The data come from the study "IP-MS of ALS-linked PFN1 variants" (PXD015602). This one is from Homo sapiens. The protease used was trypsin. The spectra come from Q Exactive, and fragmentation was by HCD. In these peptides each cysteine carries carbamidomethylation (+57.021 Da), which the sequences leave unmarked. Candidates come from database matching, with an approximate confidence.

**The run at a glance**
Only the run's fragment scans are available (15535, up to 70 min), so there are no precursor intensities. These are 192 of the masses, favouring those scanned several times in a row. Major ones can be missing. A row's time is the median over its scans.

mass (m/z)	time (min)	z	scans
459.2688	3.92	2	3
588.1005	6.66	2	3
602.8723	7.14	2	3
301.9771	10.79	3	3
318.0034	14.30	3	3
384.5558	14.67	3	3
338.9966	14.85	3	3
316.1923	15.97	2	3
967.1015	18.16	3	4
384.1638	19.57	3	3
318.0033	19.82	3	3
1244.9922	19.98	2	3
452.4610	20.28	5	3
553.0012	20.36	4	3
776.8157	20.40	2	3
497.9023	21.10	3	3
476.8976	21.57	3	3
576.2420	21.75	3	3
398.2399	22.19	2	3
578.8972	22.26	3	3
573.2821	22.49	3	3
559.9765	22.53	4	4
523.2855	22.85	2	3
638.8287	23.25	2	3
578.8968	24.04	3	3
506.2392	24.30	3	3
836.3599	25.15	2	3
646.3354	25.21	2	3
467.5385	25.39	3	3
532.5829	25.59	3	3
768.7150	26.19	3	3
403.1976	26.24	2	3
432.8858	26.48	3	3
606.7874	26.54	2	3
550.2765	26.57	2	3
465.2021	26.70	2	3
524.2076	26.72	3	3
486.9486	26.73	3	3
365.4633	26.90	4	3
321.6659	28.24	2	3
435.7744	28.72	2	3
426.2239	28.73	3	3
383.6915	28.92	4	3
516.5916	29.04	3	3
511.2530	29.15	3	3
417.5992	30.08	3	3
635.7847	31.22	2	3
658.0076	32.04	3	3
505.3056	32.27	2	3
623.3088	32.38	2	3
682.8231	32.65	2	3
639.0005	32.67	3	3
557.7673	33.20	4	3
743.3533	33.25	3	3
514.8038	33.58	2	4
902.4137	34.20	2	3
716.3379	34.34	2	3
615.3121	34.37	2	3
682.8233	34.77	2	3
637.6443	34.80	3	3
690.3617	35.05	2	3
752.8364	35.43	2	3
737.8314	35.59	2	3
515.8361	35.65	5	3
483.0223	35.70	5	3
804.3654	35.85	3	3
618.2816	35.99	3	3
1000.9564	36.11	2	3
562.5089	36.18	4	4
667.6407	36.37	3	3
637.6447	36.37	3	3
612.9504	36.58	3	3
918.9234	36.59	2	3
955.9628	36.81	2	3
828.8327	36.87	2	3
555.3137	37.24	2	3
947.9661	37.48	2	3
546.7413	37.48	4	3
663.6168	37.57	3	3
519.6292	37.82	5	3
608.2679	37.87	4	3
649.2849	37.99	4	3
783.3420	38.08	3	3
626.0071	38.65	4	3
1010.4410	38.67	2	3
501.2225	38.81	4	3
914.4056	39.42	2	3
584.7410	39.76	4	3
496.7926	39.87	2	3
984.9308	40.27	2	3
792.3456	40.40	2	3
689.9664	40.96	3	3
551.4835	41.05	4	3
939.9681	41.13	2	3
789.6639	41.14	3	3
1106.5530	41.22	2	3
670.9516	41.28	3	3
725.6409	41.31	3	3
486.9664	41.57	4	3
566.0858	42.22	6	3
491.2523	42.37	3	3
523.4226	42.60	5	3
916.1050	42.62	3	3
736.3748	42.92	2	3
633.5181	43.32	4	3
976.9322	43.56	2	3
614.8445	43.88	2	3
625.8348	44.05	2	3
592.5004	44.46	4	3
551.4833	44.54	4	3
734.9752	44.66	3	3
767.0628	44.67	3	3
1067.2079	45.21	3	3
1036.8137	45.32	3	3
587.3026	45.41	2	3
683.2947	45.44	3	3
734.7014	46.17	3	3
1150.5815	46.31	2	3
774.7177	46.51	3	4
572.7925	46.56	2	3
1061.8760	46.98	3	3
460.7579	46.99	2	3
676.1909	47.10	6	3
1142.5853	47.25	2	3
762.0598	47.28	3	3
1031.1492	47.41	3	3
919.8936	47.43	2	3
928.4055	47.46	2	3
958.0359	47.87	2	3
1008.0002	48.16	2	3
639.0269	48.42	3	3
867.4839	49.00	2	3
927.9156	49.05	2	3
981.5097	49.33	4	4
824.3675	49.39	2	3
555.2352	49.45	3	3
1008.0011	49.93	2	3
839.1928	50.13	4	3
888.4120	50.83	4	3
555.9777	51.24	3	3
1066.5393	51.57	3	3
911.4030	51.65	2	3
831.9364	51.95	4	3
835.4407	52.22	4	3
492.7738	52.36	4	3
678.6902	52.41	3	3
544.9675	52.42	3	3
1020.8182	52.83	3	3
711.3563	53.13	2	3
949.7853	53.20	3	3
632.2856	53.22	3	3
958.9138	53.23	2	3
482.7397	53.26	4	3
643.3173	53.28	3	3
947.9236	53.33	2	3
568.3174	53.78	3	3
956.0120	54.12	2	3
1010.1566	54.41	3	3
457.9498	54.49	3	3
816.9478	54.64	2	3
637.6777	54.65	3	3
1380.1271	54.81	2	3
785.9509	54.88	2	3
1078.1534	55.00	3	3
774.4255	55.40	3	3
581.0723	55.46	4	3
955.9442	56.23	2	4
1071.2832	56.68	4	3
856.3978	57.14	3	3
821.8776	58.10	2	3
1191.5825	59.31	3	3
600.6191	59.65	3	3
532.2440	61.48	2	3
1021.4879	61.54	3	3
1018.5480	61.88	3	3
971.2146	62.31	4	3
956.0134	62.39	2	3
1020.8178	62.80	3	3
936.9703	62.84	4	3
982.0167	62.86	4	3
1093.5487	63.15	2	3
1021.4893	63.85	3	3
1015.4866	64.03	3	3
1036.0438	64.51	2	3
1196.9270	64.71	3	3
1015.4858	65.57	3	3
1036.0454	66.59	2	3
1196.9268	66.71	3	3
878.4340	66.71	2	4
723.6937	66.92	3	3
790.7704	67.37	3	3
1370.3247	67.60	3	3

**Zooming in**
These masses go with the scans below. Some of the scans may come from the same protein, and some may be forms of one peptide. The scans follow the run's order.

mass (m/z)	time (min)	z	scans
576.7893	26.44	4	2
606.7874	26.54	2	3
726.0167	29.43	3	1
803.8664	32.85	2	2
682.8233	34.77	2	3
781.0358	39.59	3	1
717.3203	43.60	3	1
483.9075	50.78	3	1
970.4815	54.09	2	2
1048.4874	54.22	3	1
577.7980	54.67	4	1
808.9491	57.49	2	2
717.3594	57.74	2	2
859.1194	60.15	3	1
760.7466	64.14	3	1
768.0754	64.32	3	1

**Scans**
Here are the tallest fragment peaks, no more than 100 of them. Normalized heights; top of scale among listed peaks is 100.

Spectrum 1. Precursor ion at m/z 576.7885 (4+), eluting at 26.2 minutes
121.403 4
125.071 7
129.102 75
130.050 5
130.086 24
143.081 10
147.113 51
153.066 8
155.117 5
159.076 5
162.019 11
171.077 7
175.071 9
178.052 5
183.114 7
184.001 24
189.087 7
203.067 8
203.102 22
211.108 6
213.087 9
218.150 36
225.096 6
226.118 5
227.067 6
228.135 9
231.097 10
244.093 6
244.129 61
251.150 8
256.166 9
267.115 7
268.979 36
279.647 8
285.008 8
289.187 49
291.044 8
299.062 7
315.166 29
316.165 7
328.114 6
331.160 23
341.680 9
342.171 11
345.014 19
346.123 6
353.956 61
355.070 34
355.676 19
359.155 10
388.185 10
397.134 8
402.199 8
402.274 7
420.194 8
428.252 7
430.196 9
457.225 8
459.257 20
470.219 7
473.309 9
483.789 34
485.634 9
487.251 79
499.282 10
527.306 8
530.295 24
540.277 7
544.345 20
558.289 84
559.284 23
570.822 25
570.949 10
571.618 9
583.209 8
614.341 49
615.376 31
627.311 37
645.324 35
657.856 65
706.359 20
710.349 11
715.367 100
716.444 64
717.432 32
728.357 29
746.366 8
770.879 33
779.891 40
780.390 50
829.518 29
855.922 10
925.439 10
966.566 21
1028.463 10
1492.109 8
Best hit: KDSGVASTEDSSSSHITAAAIAAK
Estimated confidence: secure
From: Gephyrin (GPHN, Q9NQX3)
Peak assignments:
715.367  y15++
558.289  b6
487.251  b5
129.102  y1-H2O
657.856  y14++
244.129  b2
147.113  y1
780.390  y16++ 13C
614.341  y13++
289.187  y3
779.891  y16++
627.311  b7-H2O
218.150  y2
645.324  b7
483.789  y10++
770.879  y16-H2O++
615.376  y7
728.357  b8-H2O
315.166  SGVA internal
829.518  y9
570.822  y12++
530.295  a6
130.086  y1-NH3
331.160  b3
203.102  TE-CO internal
966.566  y10
706.359  y15-H2O++
544.345  y6
459.257  a5
231.097  TE internal
388.185  b4
143.081  AA internal
359.155  DSGV internal
473.309  y5
256.166  AAI internal
213.087  TE-H2O internal
228.135  GVA internal
175.071  SS internal
746.366  b8
203.067  DS internal
279.647  b6++
251.150  HI internal
527.306  y11++
540.277  b6-H2O
189.087  ST internal
470.219  b5-NH3
402.274  y4
171.077  ST-H2O internal
328.114  TED-H2O internal
346.123  TED internal
225.096  SH internal
226.118  b2-H2O
159.076  AS internal

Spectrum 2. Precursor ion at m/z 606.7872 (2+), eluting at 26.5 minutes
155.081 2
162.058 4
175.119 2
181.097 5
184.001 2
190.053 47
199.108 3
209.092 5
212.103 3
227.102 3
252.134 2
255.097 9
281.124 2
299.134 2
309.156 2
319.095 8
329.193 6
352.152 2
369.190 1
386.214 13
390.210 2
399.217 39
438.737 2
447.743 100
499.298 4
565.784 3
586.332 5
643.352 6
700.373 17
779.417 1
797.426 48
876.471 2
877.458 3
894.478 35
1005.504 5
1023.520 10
Best hit: [Acetyl]-M[Oxidation]EPPGGSLGPGR
Estimated confidence: secure
From: Protein diaphanous homolog 1 (DIAPH1, O60610)
Peak assignments:
447.743  y10++
797.426  y9
190.053  b1
399.217  y9++
894.478  y10
700.373  y8
386.214  y4
1023.520  y11
255.097  b2-CH4SO
319.095  b2
329.193  y3
643.352  y7
1005.504  y11-H2O
586.332  y6
209.092  EP-H2O internal
499.298  y5
162.058  a1
199.108  EP-CO internal
227.102  EP internal
877.458  y10-NH3
212.103  PGG internal
309.156  PPGG internal
175.119  y1
155.081  PG internal
876.471  y10-H2O
299.134  PGGS internal
438.737  y10-H2O++
352.152  b3-CH4SO
252.134  PPG internal
390.210  y9-H2O++
779.417  y9-H2O
369.190  y4-NH3

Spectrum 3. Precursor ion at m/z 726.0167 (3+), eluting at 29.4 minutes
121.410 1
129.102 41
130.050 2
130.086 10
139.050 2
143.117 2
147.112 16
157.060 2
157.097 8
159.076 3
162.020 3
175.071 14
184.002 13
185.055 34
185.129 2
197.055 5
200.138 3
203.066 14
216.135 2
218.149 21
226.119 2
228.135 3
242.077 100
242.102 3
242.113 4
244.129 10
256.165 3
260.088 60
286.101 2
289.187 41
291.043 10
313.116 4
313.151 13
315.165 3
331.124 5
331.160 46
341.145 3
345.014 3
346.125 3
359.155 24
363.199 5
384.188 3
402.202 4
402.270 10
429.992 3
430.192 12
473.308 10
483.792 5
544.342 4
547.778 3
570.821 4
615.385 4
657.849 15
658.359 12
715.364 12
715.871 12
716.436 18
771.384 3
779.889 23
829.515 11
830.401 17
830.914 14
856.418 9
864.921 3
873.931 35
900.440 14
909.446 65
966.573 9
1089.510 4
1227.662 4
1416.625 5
Relative to scan 1, the neutral mass is about 128.10 Da lighter. The peaks in common include that scan's y7, y9, y10, y10++, y12++, y14++, y15++ and y16++. Moved by the same mass: scan 1's b3 to 203.066 (b2 here), b4 to 260.088 (b3 here), b5 to 359.155 (b4 here), b6 to 430.192 (b5 here).
Best hit: DSGVASTEDSSSSHITAAAIAAK
Estimated confidence: secure
From: Gephyrin (GPHN, Q9NQX3)
Peak assignments:
242.077  b3-H2O
909.446  y19++
260.088  b3
331.160  a4
289.187  y3
129.102  y1-H2O
873.931  y18++
185.055  b2-H2O
359.155  b4
779.889  y16++
218.149  y2
716.436  y8
830.401  y17++
147.112  y1
657.849  y14++
203.066  b2
900.440  y19-H2O++
175.071  a2
715.871  y15++ 13C
430.192  b5
715.364  y15++
829.515  y9
402.270  y4
473.308  y5
244.129  SGV internal
130.086  y1-NH3
966.573  y10
157.097  GV internal
483.792  y10++
1227.662  y13
544.342  y6
615.385  y7
570.821  y12++
864.921  y18-H2O++
256.165  AAI internal
771.384  y16-NH3++
315.165  SGVA internal
341.145  b4-H2O
200.138  y2-H2O
159.076  AS internal
346.125  TED internal
228.135  GVA internal
185.129  AI internal
226.119  SGV-H2O internal

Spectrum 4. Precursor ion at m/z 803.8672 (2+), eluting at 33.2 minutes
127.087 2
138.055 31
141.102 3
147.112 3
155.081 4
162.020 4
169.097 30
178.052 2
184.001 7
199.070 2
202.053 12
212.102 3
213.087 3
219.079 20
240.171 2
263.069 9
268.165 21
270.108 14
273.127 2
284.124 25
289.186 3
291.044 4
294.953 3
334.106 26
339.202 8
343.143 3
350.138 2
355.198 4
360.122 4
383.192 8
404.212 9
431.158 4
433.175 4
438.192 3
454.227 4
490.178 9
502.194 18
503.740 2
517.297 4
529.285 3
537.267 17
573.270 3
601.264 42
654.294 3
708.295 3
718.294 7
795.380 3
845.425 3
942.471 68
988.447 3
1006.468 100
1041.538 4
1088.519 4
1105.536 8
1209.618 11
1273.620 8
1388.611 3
Best hit: AM[Oxidation]DPAVPNM[Oxidation]MIDAAK
Estimated confidence: uncertain
Could also be: AM[Oxidation]DPAVPNMM[Oxidation]IDAAK (uncertain)
Same sequence; the site is what is uncertain.
From: Protein diaphanous homolog 1 (DIAPH1, O60610)
Peak assignments (best match):
1006.468  y9
942.471  y9-CH4SO
601.264  b6
169.097  PA internal
334.106  b3
284.124  DPA internal
268.165  PAV internal
219.079  b2
502.194  b5
537.267  b6-CH4SO
270.108  b3-CH4SO
404.212  y4
263.069  M[Oxidation]D internal
490.178  PNM[Oxidation]M internal
1273.620  y12
1105.536  y10
383.192  DPAV internal
431.158  b4
155.081  b2-CH4SO
517.297  y5
360.122  M[Oxidation]DP internal
1041.538  y10-CH4SO
212.102  PN internal
141.102  PA-CO internal
573.270  a6
988.447  y9-H2O
147.112  y1
289.186  y3
213.087  DP internal
503.740  y9++

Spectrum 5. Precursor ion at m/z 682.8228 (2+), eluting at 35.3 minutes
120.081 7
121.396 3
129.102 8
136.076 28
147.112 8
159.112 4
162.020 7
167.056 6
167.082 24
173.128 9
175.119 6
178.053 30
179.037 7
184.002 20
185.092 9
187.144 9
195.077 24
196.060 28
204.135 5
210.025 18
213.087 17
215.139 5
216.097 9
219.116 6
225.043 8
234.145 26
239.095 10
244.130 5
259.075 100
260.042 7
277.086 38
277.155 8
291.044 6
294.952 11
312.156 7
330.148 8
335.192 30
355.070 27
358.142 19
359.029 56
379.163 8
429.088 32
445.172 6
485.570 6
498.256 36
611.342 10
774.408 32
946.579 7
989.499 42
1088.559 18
Best hit: EM[Oxidation]VSQYLYTSK
Estimated confidence: secure
From: Protein diaphanous homolog 1 (DIAPH1, O60610)
Peak assignments:
259.075  b2-H2O
989.499  y8
277.086  b2
498.256  y4
774.408  y6
335.192  y3
136.076  Y immonium
234.145  y2
358.142  b3-H2O
1088.559  y9
213.087  b2-CH4SO
611.342  y5
216.097  SQ internal
129.102  y1-H2O
147.112  y1
379.163  SQY internal
277.155  YL internal
312.156  b3-CH4SO
445.172  b4-H2O

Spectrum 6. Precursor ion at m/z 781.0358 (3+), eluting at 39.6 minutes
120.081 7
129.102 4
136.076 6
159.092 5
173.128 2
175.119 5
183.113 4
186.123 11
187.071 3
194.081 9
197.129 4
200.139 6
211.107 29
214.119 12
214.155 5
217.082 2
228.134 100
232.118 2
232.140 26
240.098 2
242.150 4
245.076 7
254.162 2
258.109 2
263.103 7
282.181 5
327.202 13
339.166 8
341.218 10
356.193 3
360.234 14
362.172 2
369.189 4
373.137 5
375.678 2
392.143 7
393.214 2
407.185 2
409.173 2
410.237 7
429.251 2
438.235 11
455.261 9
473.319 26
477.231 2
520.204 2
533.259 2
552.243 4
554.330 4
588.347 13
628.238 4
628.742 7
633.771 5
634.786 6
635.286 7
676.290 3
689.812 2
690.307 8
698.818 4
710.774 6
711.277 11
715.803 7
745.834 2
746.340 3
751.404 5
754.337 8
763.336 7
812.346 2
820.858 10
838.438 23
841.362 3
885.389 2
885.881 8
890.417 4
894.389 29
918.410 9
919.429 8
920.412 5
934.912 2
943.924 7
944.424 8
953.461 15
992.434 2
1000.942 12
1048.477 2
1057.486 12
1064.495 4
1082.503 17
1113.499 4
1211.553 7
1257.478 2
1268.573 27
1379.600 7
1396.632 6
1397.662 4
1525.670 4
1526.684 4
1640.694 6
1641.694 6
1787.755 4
Best hit: VQLNVFDEQGEEDSYDLKGR
Estimated confidence: secure
From: Protein diaphanous homolog 1 (DIAPH1, O60610)
Peak assignments:
228.134  b2
211.107  b2-NH3
894.389  y15++
1268.573  y11
232.140  y2
473.319  y4
838.438  y7
1082.503  y9
953.461  y8
360.234  y3
588.347  y5
327.202  LNV internal
1057.486  y18++
1000.942  y17++
214.119  NV internal
438.235  b4-NH3
186.123  KG internal
820.858  y14++
341.218  b3
455.261  b4
690.307  y12-NH3++
944.424  y16++ 13C
754.337  y13-H2O++
885.881  y15-NH3++
120.081  F immonium
1379.600  y12-NH3
1211.553  y10
392.143  FDE internal
263.103  FD internal
245.076  DE internal
763.336  y13++
943.924  y16++
635.286  y11++ 13C
136.076  Y immonium
1641.694  y14 13C
200.139  a2
634.786  y11++
1640.694  y14
1396.632  y12
751.404  y6
175.119  y1
214.155  QL-CO internal
373.137  DEQ internal
242.150  QL internal
1787.755  y15
1526.684  y13 13C
554.330  b5
698.818  y12++
1064.495  y9-H2O
1525.670  y13
356.193  QLN internal
187.071  GE internal
258.109  EQ internal
1048.477  y18-H2O++
217.082  DE-CO internal
520.204  FDEQ internal
812.346  y14-NH3++
689.812  y12-H2O++
240.098  EQ-H2O internal
477.231  y8++
885.389  y15-H2O++
362.172  VFD internal
934.912  y16-H2O++
992.434  y17-NH3++

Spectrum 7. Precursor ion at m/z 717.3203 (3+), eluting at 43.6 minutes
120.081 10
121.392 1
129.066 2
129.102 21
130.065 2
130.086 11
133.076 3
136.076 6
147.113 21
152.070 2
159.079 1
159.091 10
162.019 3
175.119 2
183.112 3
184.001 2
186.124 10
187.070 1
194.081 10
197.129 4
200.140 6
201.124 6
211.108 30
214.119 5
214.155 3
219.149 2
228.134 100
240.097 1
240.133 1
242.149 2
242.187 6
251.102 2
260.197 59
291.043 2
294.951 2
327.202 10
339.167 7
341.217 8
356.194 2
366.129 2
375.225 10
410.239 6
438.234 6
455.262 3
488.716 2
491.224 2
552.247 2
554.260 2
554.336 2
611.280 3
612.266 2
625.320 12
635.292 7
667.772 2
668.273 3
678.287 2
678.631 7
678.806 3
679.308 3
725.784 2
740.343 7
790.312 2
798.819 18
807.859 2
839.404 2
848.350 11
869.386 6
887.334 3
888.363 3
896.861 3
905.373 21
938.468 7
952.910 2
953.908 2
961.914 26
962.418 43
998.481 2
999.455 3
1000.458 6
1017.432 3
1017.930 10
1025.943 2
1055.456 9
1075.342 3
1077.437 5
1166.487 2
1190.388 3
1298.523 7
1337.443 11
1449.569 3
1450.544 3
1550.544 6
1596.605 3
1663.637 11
Relative to scan 6, the neutral mass is about 191.15 Da lighter. Recurring here: scan 6's b2, b3, b4 and b5. Moved by the same mass, divided by the ion's charge: scan 6's y13++ to 667.772 (y11++ here), y14 to 1449.569 (y12 here), y15++ to 798.819 (y13++ here), y16++ to 848.350 (y14++ here), y17++ to 905.373 (y15++ here).
Best hit: VQLNVFDEQGEEDSYDLK plus a sodium ion in place of a proton (+21.982 Da), site not determined
Estimated confidence: probable
From: Protein diaphanous homolog 1 (DIAPH1, O60610)
Peak assignments:
228.134  b2
260.197  y2
962.418  y16++ 13C
211.108  b2-NH3
961.914  y16++
147.113  y1
905.373  y15++
129.102  y1-H2O
798.819  y13++
625.320  y5
848.350  y14++
130.086  y1-NH3
186.124  NV-CO internal
120.081  F immonium
327.202  LNV internal
375.225  y3
1055.456  y9
341.217  b3
740.343  y6
242.187  y2-H2O
869.386  y7
200.140  a2
136.076  Y immonium
438.234  b4-NH3
214.119  NV internal
1017.432  y17-NH3++
896.861  y15-NH3++
455.262  b4
668.273  y11++ 13C
214.155  QL-CO internal
1449.569  y12
366.129  DSY internal
1025.943  y17++
1166.487  y10-NH3
790.312  y13-NH3++
554.336  b5
952.910  y16-H2O++
356.194  QLN internal
667.772  y11++
242.149  QL internal
251.102  SY internal
187.070  GE internal

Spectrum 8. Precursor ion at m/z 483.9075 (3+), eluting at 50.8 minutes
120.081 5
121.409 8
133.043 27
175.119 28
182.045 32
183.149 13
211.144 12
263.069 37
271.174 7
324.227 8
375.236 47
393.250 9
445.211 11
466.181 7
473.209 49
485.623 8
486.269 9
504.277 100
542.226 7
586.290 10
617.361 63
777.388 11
Best hit: DM[Oxidation]PLLSCLESLR
Estimated confidence: secure
From: Protein diaphanous homolog 1 (DIAPH1, O60610)
Peak assignments:
504.277  y4
617.361  y5
473.209  b4
375.236  y3
263.069  b2
175.119  y1
133.043  C(cam) immonium
183.149  PL-CO internal
211.144  PL internal
777.388  y6
445.211  a4
586.290  b5
486.269  y4-H2O
324.227  PLL internal
271.174  y2-NH3

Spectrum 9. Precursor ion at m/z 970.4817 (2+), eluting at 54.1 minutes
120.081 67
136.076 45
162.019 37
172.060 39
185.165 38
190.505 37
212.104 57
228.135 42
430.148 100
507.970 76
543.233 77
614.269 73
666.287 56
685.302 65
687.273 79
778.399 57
Best hit: no confident match

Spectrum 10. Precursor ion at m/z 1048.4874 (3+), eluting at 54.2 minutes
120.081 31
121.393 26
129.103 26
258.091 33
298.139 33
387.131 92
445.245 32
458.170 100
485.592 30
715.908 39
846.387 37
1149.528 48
Best hit: CPEALFQPCFLGMESCGIHKTTFNSIV
Estimated confidence: uncertain
From: Putative beta-actin-like protein 3 (POTEKP, Q9BYX7), if the peptide is right
Peak assignments:
458.170  b4
387.131  b3
1149.528  y20++
846.387  b7
258.091  b2
298.139  PEA internal
120.081  F immonium

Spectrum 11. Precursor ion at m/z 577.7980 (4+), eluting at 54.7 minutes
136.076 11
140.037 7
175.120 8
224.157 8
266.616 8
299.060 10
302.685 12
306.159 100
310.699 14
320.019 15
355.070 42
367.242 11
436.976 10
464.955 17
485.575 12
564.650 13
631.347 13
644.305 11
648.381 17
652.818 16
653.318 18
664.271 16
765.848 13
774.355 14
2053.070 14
Best hit: LGLHQVLQDLREIENEDMR
Estimated confidence: probable
From: Protein diaphanous homolog 1 (DIAPH1, O60610)
Peak assignments:
306.159  y2
653.318  y10++ 13C
648.381  b6
652.818  y10++
664.271  y5
774.355  y12++
765.848  y12-NH3++
631.347  b6-NH3
644.305  y10-NH3++
175.120  y1
266.616  y4-H2O++

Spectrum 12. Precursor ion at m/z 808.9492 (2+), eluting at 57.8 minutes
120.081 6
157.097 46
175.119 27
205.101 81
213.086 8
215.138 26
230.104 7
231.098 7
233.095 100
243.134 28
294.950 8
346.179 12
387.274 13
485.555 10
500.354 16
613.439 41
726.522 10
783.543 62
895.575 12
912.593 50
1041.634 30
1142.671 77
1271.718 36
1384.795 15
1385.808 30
Best hit: TMLETEEGILLLVR
Estimated confidence: secure
From: Protein diaphanous homolog 1 (DIAPH1, O60610)
Peak assignments:
233.095  b2
205.101  a2
1142.671  y10
783.543  y7
912.593  y8
613.439  y5
1271.718  y11
1041.634  y9
243.134  LE internal
175.119  y1
215.138  LE-CO internal
500.354  y4
1384.795  y12
387.274  y3
346.179  b3
726.522  y6
213.086  ET-H2O internal
231.098  ET internal

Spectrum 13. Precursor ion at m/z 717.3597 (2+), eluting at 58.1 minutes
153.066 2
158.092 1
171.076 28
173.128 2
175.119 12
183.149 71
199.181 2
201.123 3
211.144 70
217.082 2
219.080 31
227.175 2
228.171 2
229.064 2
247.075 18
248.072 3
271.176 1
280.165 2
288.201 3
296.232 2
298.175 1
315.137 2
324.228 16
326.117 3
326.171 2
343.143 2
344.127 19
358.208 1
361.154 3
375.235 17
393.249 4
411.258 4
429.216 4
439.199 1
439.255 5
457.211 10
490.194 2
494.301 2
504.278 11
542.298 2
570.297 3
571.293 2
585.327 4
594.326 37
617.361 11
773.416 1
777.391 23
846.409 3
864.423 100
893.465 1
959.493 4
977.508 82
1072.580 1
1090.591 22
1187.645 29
Against scan 8, the neutral mass is about 16.00 Da lighter. The peaks in common include scan 8's y1, y3, y4, y5 and y6. Moved by the same mass: scan 8's b2 to 247.075, b4 to 457.211, b5 to 570.297.
Best hit: DMPLLSCLESLR
Estimated confidence: secure
From: Protein diaphanous homolog 1 (DIAPH1, O60610)
Peak assignments:
864.423  y7
977.508  y8
183.149  PL-CO internal
211.144  PL internal
594.326  y10++
219.080  a2
1187.645  y10
777.391  y6
1090.591  y9
344.127  b3
247.075  b2
375.235  y3
324.228  PLL internal
175.119  y1
617.361  y5
504.278  y4
457.211  b4
411.258  PLLS internal
429.216  a4
959.493  y8-H2O
585.327  y10-H2O++
288.201  y2
201.123  LS internal
846.409  y7-H2O
361.154  LSC internal
326.117  b3-H2O
570.297  b5
248.072  SC internal
199.181  LL-CO internal
217.082  ES internal
227.175  LL internal
571.293  PLLSC internal
229.064  b2-H2O
490.194  SCLE internal
343.143  LSC-H2O internal
542.298  a5
173.128  LS-CO internal
271.176  y2-NH3
1072.580  y9-H2O
158.092  y1-NH3
358.208  y3-NH3
439.199  b4-H2O

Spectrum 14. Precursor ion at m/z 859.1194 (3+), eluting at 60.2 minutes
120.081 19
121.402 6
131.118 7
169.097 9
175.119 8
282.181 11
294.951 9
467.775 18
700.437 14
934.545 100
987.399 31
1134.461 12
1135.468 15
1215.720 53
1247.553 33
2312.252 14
Best hit: KGSQECFQFILPALPHAIDLLR with a sodium ion in place of a proton (+21.982 Da) (unlocalised)
Estimated confidence: uncertain
From: Gephyrin (GPHN, Q9NQX3), if the peptide is right
Peak assignments:
934.545  y8
1215.720  y11
1247.553  b10
987.399  b8
120.081  F immonium
467.775  y8++
1135.468  b9 13C
700.437  y6
1134.461  b9
282.181  LPA internal
169.097  b2-NH3
175.119  y1

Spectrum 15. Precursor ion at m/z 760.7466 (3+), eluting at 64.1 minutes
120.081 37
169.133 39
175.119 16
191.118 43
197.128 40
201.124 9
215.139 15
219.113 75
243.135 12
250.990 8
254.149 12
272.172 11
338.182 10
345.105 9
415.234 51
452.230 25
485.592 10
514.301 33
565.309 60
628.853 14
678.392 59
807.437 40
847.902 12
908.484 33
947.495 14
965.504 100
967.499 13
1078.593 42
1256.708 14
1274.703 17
Best hit: AFITVLEMTPVLGTEIINYR
Estimated confidence: secure
From: Gephyrin (GPHN, Q9NQX3)
Peak assignments:
965.504  y8
219.113  b2
565.309  y4
678.392  y5
415.234  b4-H2O
191.118  a2
1078.593  y9
807.437  y6
197.128  PV internal
169.133  PV-CO internal
120.081  F immonium
514.301  b5-H2O
908.484  y7
452.230  y3
1274.703  y11
175.119  y1
215.139  IT internal
628.853  y11-H2O++
1256.708  y11-H2O
947.495  y8-H2O
243.135  LE internal
338.182  y2
201.124  TV internal

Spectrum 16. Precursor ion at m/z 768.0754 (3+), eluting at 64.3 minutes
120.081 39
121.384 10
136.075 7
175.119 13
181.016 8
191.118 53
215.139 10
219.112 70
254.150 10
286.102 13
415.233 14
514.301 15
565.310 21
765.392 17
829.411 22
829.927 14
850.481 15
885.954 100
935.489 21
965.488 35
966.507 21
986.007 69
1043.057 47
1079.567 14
Best hit: AFITVLEMTPVLGTEIINYR with a sodium ion in place of a proton (+21.982 Da) (unlocalised)
Estimated confidence: uncertain
From: Gephyrin (GPHN, Q9NQX3), if the peptide is right
Peak assignments:
885.954  y15++
219.112  b2
986.007  y17++
191.118  a2
120.081  F immonium
965.488  y8
829.411  y14++
935.489  y16++
565.310  y4
514.301  b5-H2O
415.233  b4-H2O
175.119  y1
215.139  IT internal
136.075  Y immonium

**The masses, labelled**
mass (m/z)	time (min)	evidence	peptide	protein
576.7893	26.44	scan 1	KDSGVASTEDSSSSHITAAAIAAK	GPHN
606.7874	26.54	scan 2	[Acetyl]-M[Oxidation]EPPGGSLGPGR	DIAPH1
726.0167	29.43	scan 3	DSGVASTEDSSSSHITAAAIAAK	GPHN
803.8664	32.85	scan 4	AM[Oxidation]DPAVPNM[Oxidation]MIDAAK (site uncertain)	DIAPH1
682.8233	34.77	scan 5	EM[Oxidation]VSQYLYTSK	DIAPH1
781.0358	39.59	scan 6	VQLNVFDEQGEEDSYDLKGR	DIAPH1
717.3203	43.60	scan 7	VQLNVFDEQGEEDSYDLK with a sodium ion in place of a proton (+21.982 Da); the site is not settled	DIAPH1
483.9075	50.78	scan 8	DM[Oxidation]PLLSCLESLR	DIAPH1
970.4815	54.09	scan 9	no label	-
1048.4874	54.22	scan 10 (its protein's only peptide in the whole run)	CPEALFQPCFLGMESCGIHKTTFNSIV (uncertain)	POTEKP, if the peptide is right (rests on one peptide)
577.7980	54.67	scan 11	LGLHQVLQDLREIENEDMR	DIAPH1
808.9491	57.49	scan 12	TMLETEEGILLLVR	DIAPH1
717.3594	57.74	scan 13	DMPLLSCLESLR	DIAPH1
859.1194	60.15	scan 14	KGSQECFQFILPALPHAIDLLR + a sodium ion in place of a proton (+21.982 Da) (site open) (only a guess)	GPHN, if the peptide is right
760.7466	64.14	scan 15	AFITVLEMTPVLGTEIINYR	GPHN
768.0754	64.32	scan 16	AFITVLEMTPVLGTEIINYR plus a sodium ion in place of a proton (+21.982 Da), site not determined (only a guess)	GPHN, if the peptide is right

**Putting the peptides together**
- Scans 1, 3 and 15: 3 peptides of Gephyrin (GPHN, Q9NQX3). These scans cover residues 220-243 and 329-348 of its 736 residues. Scans 14 and 16 may belong here too.
- Scans 2, 4, 5, 6, 7, 8, 11, 12 and 13: 8 peptides of Protein diaphanous homolog 1 (DIAPH1, O60610). These scans cover residues 1-12, 123-133, 158-169, 233-261 and 341-379 of its 1272 residues.